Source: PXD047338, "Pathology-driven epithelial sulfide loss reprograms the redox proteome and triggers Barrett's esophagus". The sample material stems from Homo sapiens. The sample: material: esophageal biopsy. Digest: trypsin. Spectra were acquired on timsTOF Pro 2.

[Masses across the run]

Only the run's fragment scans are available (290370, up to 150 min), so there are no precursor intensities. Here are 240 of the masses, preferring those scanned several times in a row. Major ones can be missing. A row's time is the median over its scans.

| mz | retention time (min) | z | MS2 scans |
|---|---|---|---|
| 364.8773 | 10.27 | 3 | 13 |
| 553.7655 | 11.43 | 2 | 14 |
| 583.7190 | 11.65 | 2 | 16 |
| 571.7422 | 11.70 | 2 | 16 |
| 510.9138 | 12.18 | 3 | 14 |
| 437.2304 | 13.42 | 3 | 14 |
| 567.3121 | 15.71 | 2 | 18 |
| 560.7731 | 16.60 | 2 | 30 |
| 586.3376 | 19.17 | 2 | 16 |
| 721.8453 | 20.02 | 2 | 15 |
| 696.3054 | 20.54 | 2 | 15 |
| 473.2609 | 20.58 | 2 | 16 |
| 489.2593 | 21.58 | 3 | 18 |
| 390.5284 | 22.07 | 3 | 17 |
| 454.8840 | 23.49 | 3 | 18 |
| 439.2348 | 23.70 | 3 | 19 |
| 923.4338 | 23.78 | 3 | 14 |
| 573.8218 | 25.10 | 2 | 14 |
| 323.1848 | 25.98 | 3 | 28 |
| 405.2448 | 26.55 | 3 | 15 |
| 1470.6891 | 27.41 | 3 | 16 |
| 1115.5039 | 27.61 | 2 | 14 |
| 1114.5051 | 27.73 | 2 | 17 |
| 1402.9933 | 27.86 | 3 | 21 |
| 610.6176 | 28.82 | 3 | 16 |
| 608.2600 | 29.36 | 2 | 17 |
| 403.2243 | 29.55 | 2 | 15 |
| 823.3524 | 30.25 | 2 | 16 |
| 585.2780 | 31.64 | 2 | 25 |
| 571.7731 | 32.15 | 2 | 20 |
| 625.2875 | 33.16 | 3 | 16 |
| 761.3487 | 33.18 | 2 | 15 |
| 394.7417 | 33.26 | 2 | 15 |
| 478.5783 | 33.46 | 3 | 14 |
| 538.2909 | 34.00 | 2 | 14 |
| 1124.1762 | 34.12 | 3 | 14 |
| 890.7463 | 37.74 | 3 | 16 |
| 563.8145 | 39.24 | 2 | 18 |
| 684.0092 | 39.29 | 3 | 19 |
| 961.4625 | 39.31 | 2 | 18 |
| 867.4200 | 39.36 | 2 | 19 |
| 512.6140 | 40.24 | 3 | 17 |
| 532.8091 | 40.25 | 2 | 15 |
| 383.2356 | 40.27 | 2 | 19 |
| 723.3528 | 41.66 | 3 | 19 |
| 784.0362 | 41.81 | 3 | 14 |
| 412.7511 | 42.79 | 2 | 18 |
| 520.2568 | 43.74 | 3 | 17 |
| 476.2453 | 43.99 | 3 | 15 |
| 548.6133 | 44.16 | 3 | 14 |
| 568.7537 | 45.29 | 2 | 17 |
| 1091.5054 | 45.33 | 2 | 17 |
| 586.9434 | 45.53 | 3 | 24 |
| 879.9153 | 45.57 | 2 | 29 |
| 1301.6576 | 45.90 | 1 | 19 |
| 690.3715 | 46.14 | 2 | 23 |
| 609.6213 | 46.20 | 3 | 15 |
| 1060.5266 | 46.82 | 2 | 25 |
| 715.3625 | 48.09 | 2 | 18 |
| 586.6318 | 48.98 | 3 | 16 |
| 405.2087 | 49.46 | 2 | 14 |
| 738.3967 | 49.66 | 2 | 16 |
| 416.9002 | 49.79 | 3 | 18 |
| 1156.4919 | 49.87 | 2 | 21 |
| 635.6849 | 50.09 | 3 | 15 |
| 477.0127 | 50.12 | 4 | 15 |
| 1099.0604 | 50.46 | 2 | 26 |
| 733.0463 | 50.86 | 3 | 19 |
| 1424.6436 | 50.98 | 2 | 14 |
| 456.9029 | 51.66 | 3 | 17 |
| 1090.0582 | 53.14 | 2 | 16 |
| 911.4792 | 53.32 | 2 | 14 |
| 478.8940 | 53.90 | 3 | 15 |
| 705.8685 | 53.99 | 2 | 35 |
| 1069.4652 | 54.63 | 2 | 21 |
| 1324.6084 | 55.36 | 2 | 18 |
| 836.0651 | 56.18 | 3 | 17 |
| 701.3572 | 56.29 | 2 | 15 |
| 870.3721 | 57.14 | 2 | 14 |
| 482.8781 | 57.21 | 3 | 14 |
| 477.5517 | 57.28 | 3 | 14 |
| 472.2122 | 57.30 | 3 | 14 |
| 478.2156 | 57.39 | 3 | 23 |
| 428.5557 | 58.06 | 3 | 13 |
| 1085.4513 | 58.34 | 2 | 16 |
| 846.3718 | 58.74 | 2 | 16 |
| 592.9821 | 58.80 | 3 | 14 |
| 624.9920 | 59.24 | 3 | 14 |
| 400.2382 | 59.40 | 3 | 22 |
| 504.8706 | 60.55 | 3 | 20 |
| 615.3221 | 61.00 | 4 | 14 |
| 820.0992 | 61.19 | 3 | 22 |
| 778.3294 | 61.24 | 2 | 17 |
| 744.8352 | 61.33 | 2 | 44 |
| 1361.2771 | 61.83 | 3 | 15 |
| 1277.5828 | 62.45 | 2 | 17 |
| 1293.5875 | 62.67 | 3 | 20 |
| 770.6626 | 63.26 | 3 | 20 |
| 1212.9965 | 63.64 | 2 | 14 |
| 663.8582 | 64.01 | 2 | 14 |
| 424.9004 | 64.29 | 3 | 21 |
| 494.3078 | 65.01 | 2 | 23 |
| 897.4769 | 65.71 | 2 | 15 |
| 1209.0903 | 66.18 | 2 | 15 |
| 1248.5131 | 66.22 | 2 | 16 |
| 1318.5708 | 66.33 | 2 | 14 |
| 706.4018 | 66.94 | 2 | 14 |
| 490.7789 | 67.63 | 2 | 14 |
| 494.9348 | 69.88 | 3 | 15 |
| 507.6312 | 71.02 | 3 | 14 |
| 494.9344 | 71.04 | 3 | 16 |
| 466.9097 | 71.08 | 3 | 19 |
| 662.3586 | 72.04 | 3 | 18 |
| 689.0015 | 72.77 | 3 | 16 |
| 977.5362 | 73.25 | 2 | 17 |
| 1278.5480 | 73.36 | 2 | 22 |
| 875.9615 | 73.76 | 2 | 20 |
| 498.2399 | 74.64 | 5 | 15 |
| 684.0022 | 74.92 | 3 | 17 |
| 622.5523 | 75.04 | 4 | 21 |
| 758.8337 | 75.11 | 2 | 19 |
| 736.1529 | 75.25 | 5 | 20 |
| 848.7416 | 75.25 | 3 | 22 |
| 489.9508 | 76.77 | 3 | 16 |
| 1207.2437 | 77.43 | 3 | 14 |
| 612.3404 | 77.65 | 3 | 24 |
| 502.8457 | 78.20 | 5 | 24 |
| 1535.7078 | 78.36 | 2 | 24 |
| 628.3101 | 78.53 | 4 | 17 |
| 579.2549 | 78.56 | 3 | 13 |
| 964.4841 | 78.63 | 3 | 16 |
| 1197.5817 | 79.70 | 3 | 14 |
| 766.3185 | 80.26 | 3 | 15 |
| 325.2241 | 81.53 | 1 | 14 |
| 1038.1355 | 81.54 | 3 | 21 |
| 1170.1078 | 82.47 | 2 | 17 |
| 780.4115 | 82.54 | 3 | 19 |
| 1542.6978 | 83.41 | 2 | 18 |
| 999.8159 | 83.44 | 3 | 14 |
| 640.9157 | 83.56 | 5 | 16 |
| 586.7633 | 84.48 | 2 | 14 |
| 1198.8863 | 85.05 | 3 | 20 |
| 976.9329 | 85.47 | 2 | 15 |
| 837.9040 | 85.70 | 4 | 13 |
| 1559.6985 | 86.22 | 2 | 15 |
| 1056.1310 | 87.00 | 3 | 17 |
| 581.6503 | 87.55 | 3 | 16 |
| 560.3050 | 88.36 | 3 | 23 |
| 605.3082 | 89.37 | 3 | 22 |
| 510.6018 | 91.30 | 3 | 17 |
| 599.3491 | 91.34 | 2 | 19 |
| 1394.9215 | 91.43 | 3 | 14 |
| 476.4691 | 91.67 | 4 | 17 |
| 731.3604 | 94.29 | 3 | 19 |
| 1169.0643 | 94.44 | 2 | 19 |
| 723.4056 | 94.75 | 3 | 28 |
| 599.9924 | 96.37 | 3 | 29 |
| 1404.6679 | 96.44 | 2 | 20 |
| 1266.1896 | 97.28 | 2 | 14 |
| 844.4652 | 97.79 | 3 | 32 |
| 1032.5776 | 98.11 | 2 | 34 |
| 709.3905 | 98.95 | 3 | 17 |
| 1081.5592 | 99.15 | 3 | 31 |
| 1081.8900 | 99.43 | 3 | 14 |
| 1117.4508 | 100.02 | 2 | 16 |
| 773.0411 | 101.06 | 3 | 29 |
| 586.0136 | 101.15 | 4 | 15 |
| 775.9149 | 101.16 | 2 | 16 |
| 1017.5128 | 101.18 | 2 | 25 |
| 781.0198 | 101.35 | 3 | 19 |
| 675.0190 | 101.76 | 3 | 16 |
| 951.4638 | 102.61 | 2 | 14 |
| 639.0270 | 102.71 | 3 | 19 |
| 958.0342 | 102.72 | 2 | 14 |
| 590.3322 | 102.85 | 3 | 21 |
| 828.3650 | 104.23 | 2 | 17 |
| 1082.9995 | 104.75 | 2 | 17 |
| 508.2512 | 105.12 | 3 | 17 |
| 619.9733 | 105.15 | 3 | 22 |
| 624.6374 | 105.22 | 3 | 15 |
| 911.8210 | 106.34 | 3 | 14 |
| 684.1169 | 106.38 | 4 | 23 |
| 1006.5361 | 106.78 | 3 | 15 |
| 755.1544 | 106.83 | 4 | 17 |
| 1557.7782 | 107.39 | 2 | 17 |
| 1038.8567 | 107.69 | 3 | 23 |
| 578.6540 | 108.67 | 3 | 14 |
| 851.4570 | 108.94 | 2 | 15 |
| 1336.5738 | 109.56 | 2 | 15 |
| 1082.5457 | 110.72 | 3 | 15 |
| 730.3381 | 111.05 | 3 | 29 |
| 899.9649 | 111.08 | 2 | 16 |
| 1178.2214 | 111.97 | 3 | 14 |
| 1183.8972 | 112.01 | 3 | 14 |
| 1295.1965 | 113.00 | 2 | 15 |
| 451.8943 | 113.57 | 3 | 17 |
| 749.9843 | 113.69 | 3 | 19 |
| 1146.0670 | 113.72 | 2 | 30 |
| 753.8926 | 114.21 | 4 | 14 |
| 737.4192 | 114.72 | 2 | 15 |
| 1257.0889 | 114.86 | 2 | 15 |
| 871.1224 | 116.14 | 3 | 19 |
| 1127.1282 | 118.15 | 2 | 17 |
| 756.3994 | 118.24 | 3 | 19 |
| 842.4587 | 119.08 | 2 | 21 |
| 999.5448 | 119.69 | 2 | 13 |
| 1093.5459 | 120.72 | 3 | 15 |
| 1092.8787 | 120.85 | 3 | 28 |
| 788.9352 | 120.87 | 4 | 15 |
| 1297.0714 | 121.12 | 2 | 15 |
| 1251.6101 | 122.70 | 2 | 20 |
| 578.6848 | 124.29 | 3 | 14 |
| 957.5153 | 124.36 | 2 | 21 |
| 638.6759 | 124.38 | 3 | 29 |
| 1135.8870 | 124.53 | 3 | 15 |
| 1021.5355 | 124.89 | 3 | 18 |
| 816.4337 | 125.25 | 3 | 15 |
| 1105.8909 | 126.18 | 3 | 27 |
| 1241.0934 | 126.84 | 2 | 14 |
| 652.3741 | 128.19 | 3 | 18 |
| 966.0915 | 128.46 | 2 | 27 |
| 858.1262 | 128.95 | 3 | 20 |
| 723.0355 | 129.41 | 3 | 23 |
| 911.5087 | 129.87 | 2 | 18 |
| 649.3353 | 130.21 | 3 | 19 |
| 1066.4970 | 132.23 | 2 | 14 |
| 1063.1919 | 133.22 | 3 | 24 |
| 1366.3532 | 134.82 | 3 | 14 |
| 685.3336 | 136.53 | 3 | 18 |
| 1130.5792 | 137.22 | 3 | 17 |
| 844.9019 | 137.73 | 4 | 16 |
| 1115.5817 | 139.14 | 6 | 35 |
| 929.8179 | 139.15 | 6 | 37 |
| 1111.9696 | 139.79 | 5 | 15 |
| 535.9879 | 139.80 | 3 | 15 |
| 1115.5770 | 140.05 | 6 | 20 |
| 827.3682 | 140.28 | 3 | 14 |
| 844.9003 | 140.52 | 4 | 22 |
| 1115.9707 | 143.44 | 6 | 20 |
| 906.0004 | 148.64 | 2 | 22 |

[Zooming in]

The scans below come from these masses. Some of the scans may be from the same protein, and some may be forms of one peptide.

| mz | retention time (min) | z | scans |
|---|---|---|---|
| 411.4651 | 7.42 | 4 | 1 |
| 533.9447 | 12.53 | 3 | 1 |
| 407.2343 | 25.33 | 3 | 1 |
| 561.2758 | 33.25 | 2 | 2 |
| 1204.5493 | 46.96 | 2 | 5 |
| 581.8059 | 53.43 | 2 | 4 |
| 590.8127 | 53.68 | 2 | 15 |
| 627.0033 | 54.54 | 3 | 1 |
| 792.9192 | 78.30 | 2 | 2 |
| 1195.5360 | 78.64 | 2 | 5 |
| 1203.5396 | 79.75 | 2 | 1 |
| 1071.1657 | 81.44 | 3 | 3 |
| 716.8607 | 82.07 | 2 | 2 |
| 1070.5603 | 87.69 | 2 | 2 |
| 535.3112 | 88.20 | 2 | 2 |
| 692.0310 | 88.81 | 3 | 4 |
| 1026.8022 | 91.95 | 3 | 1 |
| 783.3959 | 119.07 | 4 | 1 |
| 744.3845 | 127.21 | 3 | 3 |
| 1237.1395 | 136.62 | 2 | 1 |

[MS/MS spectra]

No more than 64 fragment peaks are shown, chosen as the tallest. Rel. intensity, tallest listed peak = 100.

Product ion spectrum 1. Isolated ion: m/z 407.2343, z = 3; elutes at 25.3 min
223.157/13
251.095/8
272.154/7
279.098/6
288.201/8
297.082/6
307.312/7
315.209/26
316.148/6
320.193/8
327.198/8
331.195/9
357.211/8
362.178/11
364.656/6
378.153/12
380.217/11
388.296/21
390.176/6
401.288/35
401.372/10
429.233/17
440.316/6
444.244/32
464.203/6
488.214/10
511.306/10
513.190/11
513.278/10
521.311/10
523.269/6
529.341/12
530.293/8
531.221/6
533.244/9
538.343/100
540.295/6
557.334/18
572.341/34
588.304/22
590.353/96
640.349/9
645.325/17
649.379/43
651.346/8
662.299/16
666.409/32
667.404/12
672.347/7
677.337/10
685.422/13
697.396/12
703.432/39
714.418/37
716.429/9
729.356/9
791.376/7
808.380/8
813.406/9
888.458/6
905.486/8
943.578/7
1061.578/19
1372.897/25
Marked peaks: 530.293 is y5, 645.325 is y6, 808.380 is y7, 905.486 is b8, 557.334 is b5-18, 888.458 is b8-17
Candidate peptides: {"IKAVYDTNPAK": "90%"}

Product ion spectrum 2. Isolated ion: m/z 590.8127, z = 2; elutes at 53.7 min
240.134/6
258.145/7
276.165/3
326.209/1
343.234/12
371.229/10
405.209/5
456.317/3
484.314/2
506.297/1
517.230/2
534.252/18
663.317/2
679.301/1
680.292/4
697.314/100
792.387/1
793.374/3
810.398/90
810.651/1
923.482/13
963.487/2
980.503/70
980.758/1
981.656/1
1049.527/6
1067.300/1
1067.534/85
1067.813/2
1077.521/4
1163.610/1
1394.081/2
Marked peaks: 276.165 is y2, 405.209 is y3, 534.252 is y4, 697.314 is y5, 810.398 is y6, 923.482 is y7, 980.503 is y8, 1067.534 is y9, 258.145 is b3, 371.229 is b4, 484.314 is b5, 517.230 is y4-17, 679.301 is y5-18, 680.292 is y5-17, 792.387 is y6-18, 793.374 is y6-17, 1049.527 is y9-18, 240.134 is b3-18, 343.234 is a4, 456.317 is a5
Candidate peptides: {"ISGLIYEETR": "99%"}

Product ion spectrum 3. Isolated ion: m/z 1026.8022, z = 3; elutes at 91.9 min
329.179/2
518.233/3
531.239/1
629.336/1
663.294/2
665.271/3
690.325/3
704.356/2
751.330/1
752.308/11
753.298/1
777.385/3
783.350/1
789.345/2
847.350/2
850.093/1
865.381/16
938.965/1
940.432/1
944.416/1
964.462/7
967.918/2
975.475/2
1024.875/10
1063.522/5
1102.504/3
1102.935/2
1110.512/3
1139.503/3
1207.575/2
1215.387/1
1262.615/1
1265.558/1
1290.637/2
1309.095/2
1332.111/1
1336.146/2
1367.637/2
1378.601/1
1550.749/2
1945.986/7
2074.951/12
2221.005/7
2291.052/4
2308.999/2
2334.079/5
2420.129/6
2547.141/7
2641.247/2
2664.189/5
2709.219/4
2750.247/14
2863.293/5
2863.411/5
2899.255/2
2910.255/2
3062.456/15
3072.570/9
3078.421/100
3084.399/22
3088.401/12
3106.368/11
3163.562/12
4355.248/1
Marked peaks: -
Candidate peptides: unidentified

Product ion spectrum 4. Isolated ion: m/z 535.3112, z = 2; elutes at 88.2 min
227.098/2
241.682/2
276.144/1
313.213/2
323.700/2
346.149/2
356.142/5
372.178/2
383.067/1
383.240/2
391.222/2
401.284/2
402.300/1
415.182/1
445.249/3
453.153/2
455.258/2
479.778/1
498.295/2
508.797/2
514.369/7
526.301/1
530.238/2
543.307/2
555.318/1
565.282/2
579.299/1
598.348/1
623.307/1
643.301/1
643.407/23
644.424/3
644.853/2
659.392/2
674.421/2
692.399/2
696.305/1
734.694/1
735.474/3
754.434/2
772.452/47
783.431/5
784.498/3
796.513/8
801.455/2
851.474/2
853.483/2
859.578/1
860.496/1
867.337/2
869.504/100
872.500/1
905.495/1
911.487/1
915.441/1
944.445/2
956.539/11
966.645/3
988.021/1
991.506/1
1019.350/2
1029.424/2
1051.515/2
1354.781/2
Marked peaks: 401.284 is y3, 514.369 is y4, 643.407 is y5, 772.452 is y6, 869.504 is y7, 956.539 is y8, 754.434 is y6-18, 526.301 is prec-18(2+), 356.142 is internal-PEE
Candidate peptides: {"LSPEELLLR": "99%"}

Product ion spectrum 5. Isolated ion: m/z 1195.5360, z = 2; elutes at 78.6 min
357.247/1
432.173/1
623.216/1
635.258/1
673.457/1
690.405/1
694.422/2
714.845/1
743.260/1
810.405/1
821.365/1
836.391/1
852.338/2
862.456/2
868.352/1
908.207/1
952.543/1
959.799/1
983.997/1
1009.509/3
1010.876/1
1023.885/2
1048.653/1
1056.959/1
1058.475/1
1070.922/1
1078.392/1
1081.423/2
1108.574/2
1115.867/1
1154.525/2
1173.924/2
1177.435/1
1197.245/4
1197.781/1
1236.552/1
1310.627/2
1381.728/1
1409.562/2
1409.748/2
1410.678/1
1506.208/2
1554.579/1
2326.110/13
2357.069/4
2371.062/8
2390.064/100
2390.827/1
Marked peaks: 357.247 is y3, 862.456 is y8, 1009.509 is y9, 1108.574 is y10, 1310.627 is y12, 623.216 is b5, 852.338 is b7, 2390.064 is prec
Candidate peptides: {"M[+15.9949]QEAM[+15.9949]TQEVSDVFSDTTTPIK": "90%"}

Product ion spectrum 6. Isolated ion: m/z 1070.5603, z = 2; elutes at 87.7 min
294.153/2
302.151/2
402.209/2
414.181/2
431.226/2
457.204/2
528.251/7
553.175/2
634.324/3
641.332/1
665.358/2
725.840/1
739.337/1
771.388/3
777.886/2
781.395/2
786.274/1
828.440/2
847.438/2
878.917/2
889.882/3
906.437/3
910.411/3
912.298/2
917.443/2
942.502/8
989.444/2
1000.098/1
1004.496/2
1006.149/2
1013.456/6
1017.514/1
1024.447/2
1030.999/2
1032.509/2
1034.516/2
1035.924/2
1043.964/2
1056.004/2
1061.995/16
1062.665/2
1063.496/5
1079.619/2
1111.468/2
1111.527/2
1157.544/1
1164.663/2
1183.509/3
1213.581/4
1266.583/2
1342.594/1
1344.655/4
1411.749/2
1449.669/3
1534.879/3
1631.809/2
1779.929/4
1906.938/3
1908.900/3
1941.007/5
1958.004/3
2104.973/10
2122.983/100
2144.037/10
Marked peaks: -
Candidate peptides: not identified

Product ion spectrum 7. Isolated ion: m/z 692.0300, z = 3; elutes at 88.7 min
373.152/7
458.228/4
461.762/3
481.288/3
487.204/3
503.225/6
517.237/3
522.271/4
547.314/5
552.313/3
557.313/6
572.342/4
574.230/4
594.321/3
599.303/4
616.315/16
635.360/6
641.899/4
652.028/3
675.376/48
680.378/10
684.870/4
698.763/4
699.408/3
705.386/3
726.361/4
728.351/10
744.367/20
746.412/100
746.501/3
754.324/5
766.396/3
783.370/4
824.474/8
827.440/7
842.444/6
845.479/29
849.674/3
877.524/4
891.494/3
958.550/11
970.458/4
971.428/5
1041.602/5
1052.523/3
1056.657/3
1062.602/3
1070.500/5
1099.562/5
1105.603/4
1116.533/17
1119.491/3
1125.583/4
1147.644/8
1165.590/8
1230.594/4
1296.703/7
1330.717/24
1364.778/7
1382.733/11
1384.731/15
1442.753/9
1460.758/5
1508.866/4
Marked peaks: 547.314 is y5, 675.376 is y7, 746.412 is y8, 845.479 is y9, 958.550 is y10, 1105.603 is y11, 1330.717 is y13, 503.225 is b5, 616.315 is b6, 744.367 is b7, 1116.533 is b10, 1041.602 is y11-64, 552.313 is b6-64, 726.361 is b7-18, 1165.590 is b11-64, 373.152 is internal-PQM[+15.9949]
Candidate peptides: {"VAM[+15.9949]ANIQPQM[+15.9949]LVAGATSIAR": "90%"}

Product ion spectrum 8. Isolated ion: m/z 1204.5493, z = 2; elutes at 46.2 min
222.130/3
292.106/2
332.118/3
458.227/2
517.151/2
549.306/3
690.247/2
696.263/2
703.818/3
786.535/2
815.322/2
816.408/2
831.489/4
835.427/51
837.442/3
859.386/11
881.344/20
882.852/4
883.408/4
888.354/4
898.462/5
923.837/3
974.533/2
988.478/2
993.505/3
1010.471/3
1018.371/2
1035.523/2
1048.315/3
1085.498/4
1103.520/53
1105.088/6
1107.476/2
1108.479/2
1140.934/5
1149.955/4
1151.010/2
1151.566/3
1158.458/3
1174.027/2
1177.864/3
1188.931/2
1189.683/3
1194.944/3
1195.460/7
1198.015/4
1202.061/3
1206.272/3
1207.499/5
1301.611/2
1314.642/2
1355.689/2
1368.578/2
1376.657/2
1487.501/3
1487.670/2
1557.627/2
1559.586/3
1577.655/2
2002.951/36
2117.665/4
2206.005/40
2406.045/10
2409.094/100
Marked peaks: -
Candidate peptides: no peptide assigned

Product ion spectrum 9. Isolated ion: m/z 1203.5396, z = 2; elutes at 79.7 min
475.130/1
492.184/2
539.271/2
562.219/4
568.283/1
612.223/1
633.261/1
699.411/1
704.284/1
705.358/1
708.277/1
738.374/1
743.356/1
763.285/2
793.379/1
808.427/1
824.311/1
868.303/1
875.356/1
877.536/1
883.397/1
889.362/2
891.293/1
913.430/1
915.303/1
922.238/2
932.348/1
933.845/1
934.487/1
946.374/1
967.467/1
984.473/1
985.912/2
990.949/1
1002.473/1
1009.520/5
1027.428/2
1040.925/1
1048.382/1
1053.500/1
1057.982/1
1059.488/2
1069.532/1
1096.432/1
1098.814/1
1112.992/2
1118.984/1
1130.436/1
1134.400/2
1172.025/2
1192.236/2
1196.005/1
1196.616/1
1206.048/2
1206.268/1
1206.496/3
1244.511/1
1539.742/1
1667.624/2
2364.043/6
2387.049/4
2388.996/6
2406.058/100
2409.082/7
Marked peaks: 1009.520 is y9, 705.358 is y13(2+), 1057.982 is y19(2+), 492.184 is b4, 868.303 is b7, 1096.432 is b9, 984.473 is y18-18(2+), 2406.058 is prec
Candidate peptides: {"M[+31.9898]QEAM[+15.9949]TQEVSDVFSDTTTPIK": "40%"}

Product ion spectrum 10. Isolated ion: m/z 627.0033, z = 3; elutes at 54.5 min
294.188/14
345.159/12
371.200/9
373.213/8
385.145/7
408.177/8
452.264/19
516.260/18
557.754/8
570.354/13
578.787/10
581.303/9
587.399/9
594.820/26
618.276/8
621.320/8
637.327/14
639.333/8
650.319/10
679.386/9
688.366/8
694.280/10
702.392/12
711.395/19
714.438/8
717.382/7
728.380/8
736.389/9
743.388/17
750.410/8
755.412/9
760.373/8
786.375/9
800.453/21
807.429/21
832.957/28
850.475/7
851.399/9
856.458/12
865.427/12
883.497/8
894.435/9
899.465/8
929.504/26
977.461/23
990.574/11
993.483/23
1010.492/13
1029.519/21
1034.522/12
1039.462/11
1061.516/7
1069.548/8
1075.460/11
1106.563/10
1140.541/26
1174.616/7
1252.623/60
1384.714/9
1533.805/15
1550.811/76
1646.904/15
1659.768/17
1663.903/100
Marked peaks: 581.303 is y10(2+), 1550.811 is y13, 1663.903 is y14, 1061.516 is b9, 702.392 is b12(2+), 800.453 is y7-18, 929.504 is y8-18, 1533.805 is y13-17, 1646.904 is y14-17, 621.320 is prec-17(3+)
Candidate peptides: {"TNLFKNVDEKLTETAR": "90%"}

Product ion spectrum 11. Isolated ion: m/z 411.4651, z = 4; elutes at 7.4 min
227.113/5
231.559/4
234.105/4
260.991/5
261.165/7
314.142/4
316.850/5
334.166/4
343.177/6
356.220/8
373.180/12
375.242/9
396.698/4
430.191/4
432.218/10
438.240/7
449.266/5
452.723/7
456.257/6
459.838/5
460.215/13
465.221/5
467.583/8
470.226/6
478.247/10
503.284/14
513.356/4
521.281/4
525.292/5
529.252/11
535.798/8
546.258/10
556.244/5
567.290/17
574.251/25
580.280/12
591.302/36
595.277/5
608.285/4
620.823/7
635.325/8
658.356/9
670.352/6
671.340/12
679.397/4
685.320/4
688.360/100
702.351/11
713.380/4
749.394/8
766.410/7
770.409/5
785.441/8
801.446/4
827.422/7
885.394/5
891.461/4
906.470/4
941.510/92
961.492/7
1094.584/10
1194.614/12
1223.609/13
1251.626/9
Marked peaks: 375.242 is y3, 591.302 is y5, 688.360 is y6, 941.510 is y8, 373.180 is b3, 460.215 is b4, 574.251 is b5, 702.351 is b6, 478.247 is b8(2+), 670.352 is y6-18, 671.340 is y6-17, 827.422 is y7-17, 227.113 is b2-17, 556.244 is b5-18, 685.320 is b6-17, 1251.626 is b11-17, 432.218 is a4, 546.258 is a5, 567.290 is internal-PRPSE
Candidate peptides: {"SRESNKPRPSELSR": "90%"}

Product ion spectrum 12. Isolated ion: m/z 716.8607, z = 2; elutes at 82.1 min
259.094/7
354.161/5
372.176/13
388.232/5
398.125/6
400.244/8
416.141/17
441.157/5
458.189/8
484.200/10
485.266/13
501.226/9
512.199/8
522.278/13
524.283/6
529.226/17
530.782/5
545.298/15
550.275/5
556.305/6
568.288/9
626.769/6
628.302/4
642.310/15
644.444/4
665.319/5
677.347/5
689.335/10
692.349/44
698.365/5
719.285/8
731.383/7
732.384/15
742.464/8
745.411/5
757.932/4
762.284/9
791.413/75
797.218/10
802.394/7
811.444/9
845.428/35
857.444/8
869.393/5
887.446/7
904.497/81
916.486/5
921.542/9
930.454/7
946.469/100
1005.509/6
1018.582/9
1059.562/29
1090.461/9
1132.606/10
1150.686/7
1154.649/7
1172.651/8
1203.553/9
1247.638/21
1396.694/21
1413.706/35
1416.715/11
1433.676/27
Marked peaks: 388.232 is y3, 692.349 is y5, 791.413 is y6, 904.497 is y7, 1132.606 is y9, 1247.638 is y10, 416.141 is b4, 529.226 is b5, 642.310 is b6, 398.125 is b4-18, 512.199 is b5-17, 458.189 is internal-NDDI
Candidate peptides: {"ANDDIIVNW[+3.9949]VNR": "85%"}

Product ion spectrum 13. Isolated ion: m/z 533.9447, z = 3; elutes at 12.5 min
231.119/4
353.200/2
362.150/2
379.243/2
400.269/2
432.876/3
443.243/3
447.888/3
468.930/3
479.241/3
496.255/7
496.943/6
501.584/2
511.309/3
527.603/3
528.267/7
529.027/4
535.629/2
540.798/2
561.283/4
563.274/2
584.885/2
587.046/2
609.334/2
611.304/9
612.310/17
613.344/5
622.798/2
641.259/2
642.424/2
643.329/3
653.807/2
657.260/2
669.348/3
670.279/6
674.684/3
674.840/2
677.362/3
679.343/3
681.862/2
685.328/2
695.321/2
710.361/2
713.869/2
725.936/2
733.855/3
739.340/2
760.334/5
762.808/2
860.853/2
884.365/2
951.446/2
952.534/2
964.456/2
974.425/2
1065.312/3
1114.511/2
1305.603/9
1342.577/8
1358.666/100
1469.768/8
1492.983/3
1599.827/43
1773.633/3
Marked peaks: 496.255 is y9(2+), 611.304 is y11(2+), 1358.666 is y12, 379.243 is b3, 609.334 is b5, 612.310 is y6-17, 528.267 is prec-17(3+), 1599.827 is prec
Candidate peptides: {"LKHTENTFSRPGGR": "60%"}

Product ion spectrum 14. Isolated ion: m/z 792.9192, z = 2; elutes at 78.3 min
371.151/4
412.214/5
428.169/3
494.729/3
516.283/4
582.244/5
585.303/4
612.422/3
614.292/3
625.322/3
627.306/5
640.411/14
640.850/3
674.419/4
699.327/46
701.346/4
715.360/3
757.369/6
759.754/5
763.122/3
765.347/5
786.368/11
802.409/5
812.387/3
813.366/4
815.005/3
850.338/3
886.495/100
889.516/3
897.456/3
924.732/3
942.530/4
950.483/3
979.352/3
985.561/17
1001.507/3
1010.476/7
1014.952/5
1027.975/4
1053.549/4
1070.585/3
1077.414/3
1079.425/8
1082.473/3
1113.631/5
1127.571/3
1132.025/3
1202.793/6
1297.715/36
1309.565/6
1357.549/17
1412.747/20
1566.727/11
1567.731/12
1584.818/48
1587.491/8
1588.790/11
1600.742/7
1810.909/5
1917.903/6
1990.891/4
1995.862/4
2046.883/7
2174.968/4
Marked peaks: 674.419 is y6, 886.495 is y8, 985.561 is y9, 1113.631 is y10, 1297.715 is y12, 1412.747 is y13, 699.327 is b7, 1010.476 is b10, 640.850 is y12-17(2+), 582.244 is b6-18, 1584.818 is prec
Candidate peptides: {"ATDPSQVPDVISSIR": "99%"}

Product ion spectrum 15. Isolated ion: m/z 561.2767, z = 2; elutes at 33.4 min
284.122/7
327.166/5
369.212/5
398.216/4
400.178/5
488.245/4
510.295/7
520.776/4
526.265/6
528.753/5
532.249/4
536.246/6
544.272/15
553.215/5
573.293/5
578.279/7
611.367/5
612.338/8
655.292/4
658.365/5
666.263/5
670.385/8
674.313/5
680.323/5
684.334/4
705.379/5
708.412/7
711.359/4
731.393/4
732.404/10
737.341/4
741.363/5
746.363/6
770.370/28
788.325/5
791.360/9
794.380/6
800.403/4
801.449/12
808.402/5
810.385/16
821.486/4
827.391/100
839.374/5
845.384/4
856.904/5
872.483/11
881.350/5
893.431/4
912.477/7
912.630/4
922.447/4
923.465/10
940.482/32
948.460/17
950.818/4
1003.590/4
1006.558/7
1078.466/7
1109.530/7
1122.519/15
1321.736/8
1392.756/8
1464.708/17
Marked peaks: 578.279 is y5, 544.272 is b5, 770.370 is b7, 827.391 is b8, 940.482 is b9, 526.265 is b5-18, 922.447 is b9-18, 923.465 is b9-17, 912.477 is a9, 284.122 is internal-PEG
Candidate peptides: {"KQEGTPEGLY": "65%"}

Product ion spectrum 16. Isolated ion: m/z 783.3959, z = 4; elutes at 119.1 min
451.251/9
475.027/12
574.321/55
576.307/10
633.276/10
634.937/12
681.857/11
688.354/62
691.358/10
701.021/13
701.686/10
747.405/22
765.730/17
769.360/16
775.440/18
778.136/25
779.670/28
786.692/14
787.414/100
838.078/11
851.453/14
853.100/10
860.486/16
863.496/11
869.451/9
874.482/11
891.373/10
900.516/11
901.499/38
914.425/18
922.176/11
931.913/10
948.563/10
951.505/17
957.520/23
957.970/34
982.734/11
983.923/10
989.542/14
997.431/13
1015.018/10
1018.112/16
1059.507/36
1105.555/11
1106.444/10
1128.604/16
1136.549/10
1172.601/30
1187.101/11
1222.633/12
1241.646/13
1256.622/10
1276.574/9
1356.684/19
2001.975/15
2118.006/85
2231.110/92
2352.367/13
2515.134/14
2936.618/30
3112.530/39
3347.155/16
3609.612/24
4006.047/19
Marked peaks: 574.321 is y4, 688.354 is y5, 787.414 is y6, 900.516 is y7, 1128.604 is y9, 747.405 is b6, 860.486 is b7, 989.542 is b8, 2118.006 is b19, 1059.507 is b19(2+), 2231.110 is b20, 1172.601 is b21(2+), 853.100 is b23(3+)
Candidate peptides: {"RYTLNVLEDLGDGQKANDDIIVNWVNR": "90%"}

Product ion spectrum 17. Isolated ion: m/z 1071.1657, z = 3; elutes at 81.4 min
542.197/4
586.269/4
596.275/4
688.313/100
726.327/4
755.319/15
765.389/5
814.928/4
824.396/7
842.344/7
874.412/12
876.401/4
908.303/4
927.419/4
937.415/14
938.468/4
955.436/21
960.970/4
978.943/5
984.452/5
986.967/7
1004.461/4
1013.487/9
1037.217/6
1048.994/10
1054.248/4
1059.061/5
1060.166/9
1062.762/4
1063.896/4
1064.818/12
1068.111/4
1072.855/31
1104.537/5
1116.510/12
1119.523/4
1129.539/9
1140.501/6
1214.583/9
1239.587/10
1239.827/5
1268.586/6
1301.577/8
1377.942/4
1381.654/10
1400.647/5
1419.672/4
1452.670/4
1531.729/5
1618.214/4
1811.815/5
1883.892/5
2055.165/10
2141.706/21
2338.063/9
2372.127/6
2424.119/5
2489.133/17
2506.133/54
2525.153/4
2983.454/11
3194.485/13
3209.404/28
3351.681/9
Marked peaks: 688.313 is y6, 874.412 is y8, 1116.510 is y10, 1301.577 is y12, 1400.647 is y13, 986.967 is y18(2+), 755.319 is b6, 842.344 is b7, 955.436 is b8, 1140.501 is b10, 1239.587 is b11, 1811.815 is b16, 2338.063 is b21, 927.419 is y17-18(2+), 937.415 is b8-18, 1004.461 is b18-17(2+), 2506.133 is b23-18
Candidate peptides: {"[-17.0265]-QKQEEESLGQVTDQVEVNAQNSVPDEEAK": "90%"}

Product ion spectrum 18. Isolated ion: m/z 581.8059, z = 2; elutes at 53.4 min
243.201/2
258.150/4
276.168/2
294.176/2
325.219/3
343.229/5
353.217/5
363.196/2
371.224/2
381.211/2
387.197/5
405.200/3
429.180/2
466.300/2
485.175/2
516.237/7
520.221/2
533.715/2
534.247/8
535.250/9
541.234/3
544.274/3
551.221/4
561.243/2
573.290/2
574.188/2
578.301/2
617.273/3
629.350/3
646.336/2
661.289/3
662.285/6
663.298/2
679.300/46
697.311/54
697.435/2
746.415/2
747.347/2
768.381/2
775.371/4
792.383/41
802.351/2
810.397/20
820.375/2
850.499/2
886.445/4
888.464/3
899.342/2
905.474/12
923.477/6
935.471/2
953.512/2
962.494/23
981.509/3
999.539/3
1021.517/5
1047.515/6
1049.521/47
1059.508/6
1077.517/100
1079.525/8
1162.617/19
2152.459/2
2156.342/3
Marked peaks: -
Candidate peptides: no peptide assigned

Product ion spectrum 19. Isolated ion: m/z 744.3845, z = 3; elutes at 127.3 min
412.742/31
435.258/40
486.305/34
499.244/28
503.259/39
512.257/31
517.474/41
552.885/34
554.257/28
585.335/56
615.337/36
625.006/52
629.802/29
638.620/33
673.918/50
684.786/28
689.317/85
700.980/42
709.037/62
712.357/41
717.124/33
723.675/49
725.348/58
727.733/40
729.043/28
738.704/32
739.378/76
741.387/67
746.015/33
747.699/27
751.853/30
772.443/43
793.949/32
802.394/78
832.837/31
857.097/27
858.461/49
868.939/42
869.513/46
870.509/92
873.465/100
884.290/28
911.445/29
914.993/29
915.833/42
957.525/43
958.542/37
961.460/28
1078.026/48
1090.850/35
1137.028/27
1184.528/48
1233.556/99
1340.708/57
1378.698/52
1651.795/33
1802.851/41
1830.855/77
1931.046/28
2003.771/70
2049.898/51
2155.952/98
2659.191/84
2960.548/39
Marked peaks: 772.443 is y6, 869.513 is y7, 435.258 is y7(2+), 793.949 is y13(2+), 858.461 is y14(2+), 914.993 is y15(2+), 1830.855 is b16, 629.802 is b11-17(2+), 1802.851 is a16, 738.704 is prec-17(3+)
Candidate peptides: {"DGETLEELM[+15.9949]KLSPEELLLR": "90%"}

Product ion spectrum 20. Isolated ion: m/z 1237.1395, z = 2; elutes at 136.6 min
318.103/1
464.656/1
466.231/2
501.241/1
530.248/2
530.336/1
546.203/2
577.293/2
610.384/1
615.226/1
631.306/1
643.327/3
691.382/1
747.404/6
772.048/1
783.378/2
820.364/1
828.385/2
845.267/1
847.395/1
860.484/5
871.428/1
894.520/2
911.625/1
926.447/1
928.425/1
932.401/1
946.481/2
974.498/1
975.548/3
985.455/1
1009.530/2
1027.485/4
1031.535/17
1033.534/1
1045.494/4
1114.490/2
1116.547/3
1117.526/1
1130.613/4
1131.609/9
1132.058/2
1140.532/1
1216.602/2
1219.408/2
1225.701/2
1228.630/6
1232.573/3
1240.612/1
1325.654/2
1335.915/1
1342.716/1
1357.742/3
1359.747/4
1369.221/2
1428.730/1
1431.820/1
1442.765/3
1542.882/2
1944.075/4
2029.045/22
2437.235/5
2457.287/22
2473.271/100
Marked peaks: 577.293 is y6, 747.404 is y8, 860.484 is y9, 1031.535 is y11, 1130.613 is y12, 1357.742 is y14, 1944.075 is y20, 530.248 is b5, 643.327 is b6, 1045.494 is b10, 1116.547 is b11, 1442.765 is b14, 1225.701 is y13-18, 1027.485 is b10-18, 1325.654 is b13-18, 1228.630 is prec-17(2+), 2473.271 is prec
Candidate peptides: {"LVSDDLDSSLANLVGNLGIGNGTTK": "90%"}

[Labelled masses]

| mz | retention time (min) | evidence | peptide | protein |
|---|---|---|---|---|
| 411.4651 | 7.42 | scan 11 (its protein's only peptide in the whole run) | SRESNKPRPSELSR | SLX9 (rests on one peptide) |
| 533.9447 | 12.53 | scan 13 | LKHTENTFSRPGGR (uncertain) | CALD1, if the peptide is right |
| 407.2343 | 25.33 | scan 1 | IKAVYDTNPAK | GLTP |
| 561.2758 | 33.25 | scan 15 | KQEGTPEGLY (uncertain) | PSMC1, if the peptide is right |
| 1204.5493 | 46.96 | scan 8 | unknown | - |
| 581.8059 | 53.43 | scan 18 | unknown | - |
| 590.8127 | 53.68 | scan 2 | ISGLIYEETR | H4C1 |
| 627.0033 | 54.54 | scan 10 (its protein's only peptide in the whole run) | TNLFKNVDEKLTETAR | Putative histone PARylation factor 1-like (A8MVJ9) (rests on one peptide) |
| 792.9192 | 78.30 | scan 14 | ATDPSQVPDVISSIR | TBC1D4 |
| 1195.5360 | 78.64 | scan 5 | M[+15.9949]QEAM[+15.9949]TQEVSDVFSDTTTPIK | VCL |
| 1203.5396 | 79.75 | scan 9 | M[+31.9898]QEAM[+15.9949]TQEVSDVFSDTTTPIK (only a guess) | VCL, if the peptide is right |
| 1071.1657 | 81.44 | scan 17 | [-17.0265]-QKQEEESLGQVTDQVEVNAQNSVPDEEAK | CALD1 |
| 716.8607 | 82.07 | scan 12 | ANDDIIVNW[+3.9949]VNR | PLS3 |
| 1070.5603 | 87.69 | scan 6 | unknown | - |
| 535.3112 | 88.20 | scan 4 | LSPEELLLR | PLS3 (or a close relative) |
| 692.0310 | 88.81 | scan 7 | VAM[+15.9949]ANIQPQM[+15.9949]LVAGATSIAR | VCL |
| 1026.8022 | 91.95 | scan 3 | unknown | - |
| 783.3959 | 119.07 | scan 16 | RYTLNVLEDLGDGQKANDDIIVNWVNR | PLS3 |
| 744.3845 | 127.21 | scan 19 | DGETLEELM[+15.9949]KLSPEELLLR | PLS3 |
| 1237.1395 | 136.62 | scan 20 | LVSDDLDSSLANLVGNLGIGNGTTK | PICALM |

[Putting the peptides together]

- Scans 4, 12, 16 and 19: 4 peptides of Plastin-3 (PLS3, P13797). These scans cover residues 257-275 and 504-530 of its 630 residues. 1 of the peptides could also come from a close relative.
- Scans 5 and 7: 2 peptides of Vinculin (VCL, P18206). These scans cover residues 587-607 and 739-758 of its 1134 residues. Scan 9 may belong here too.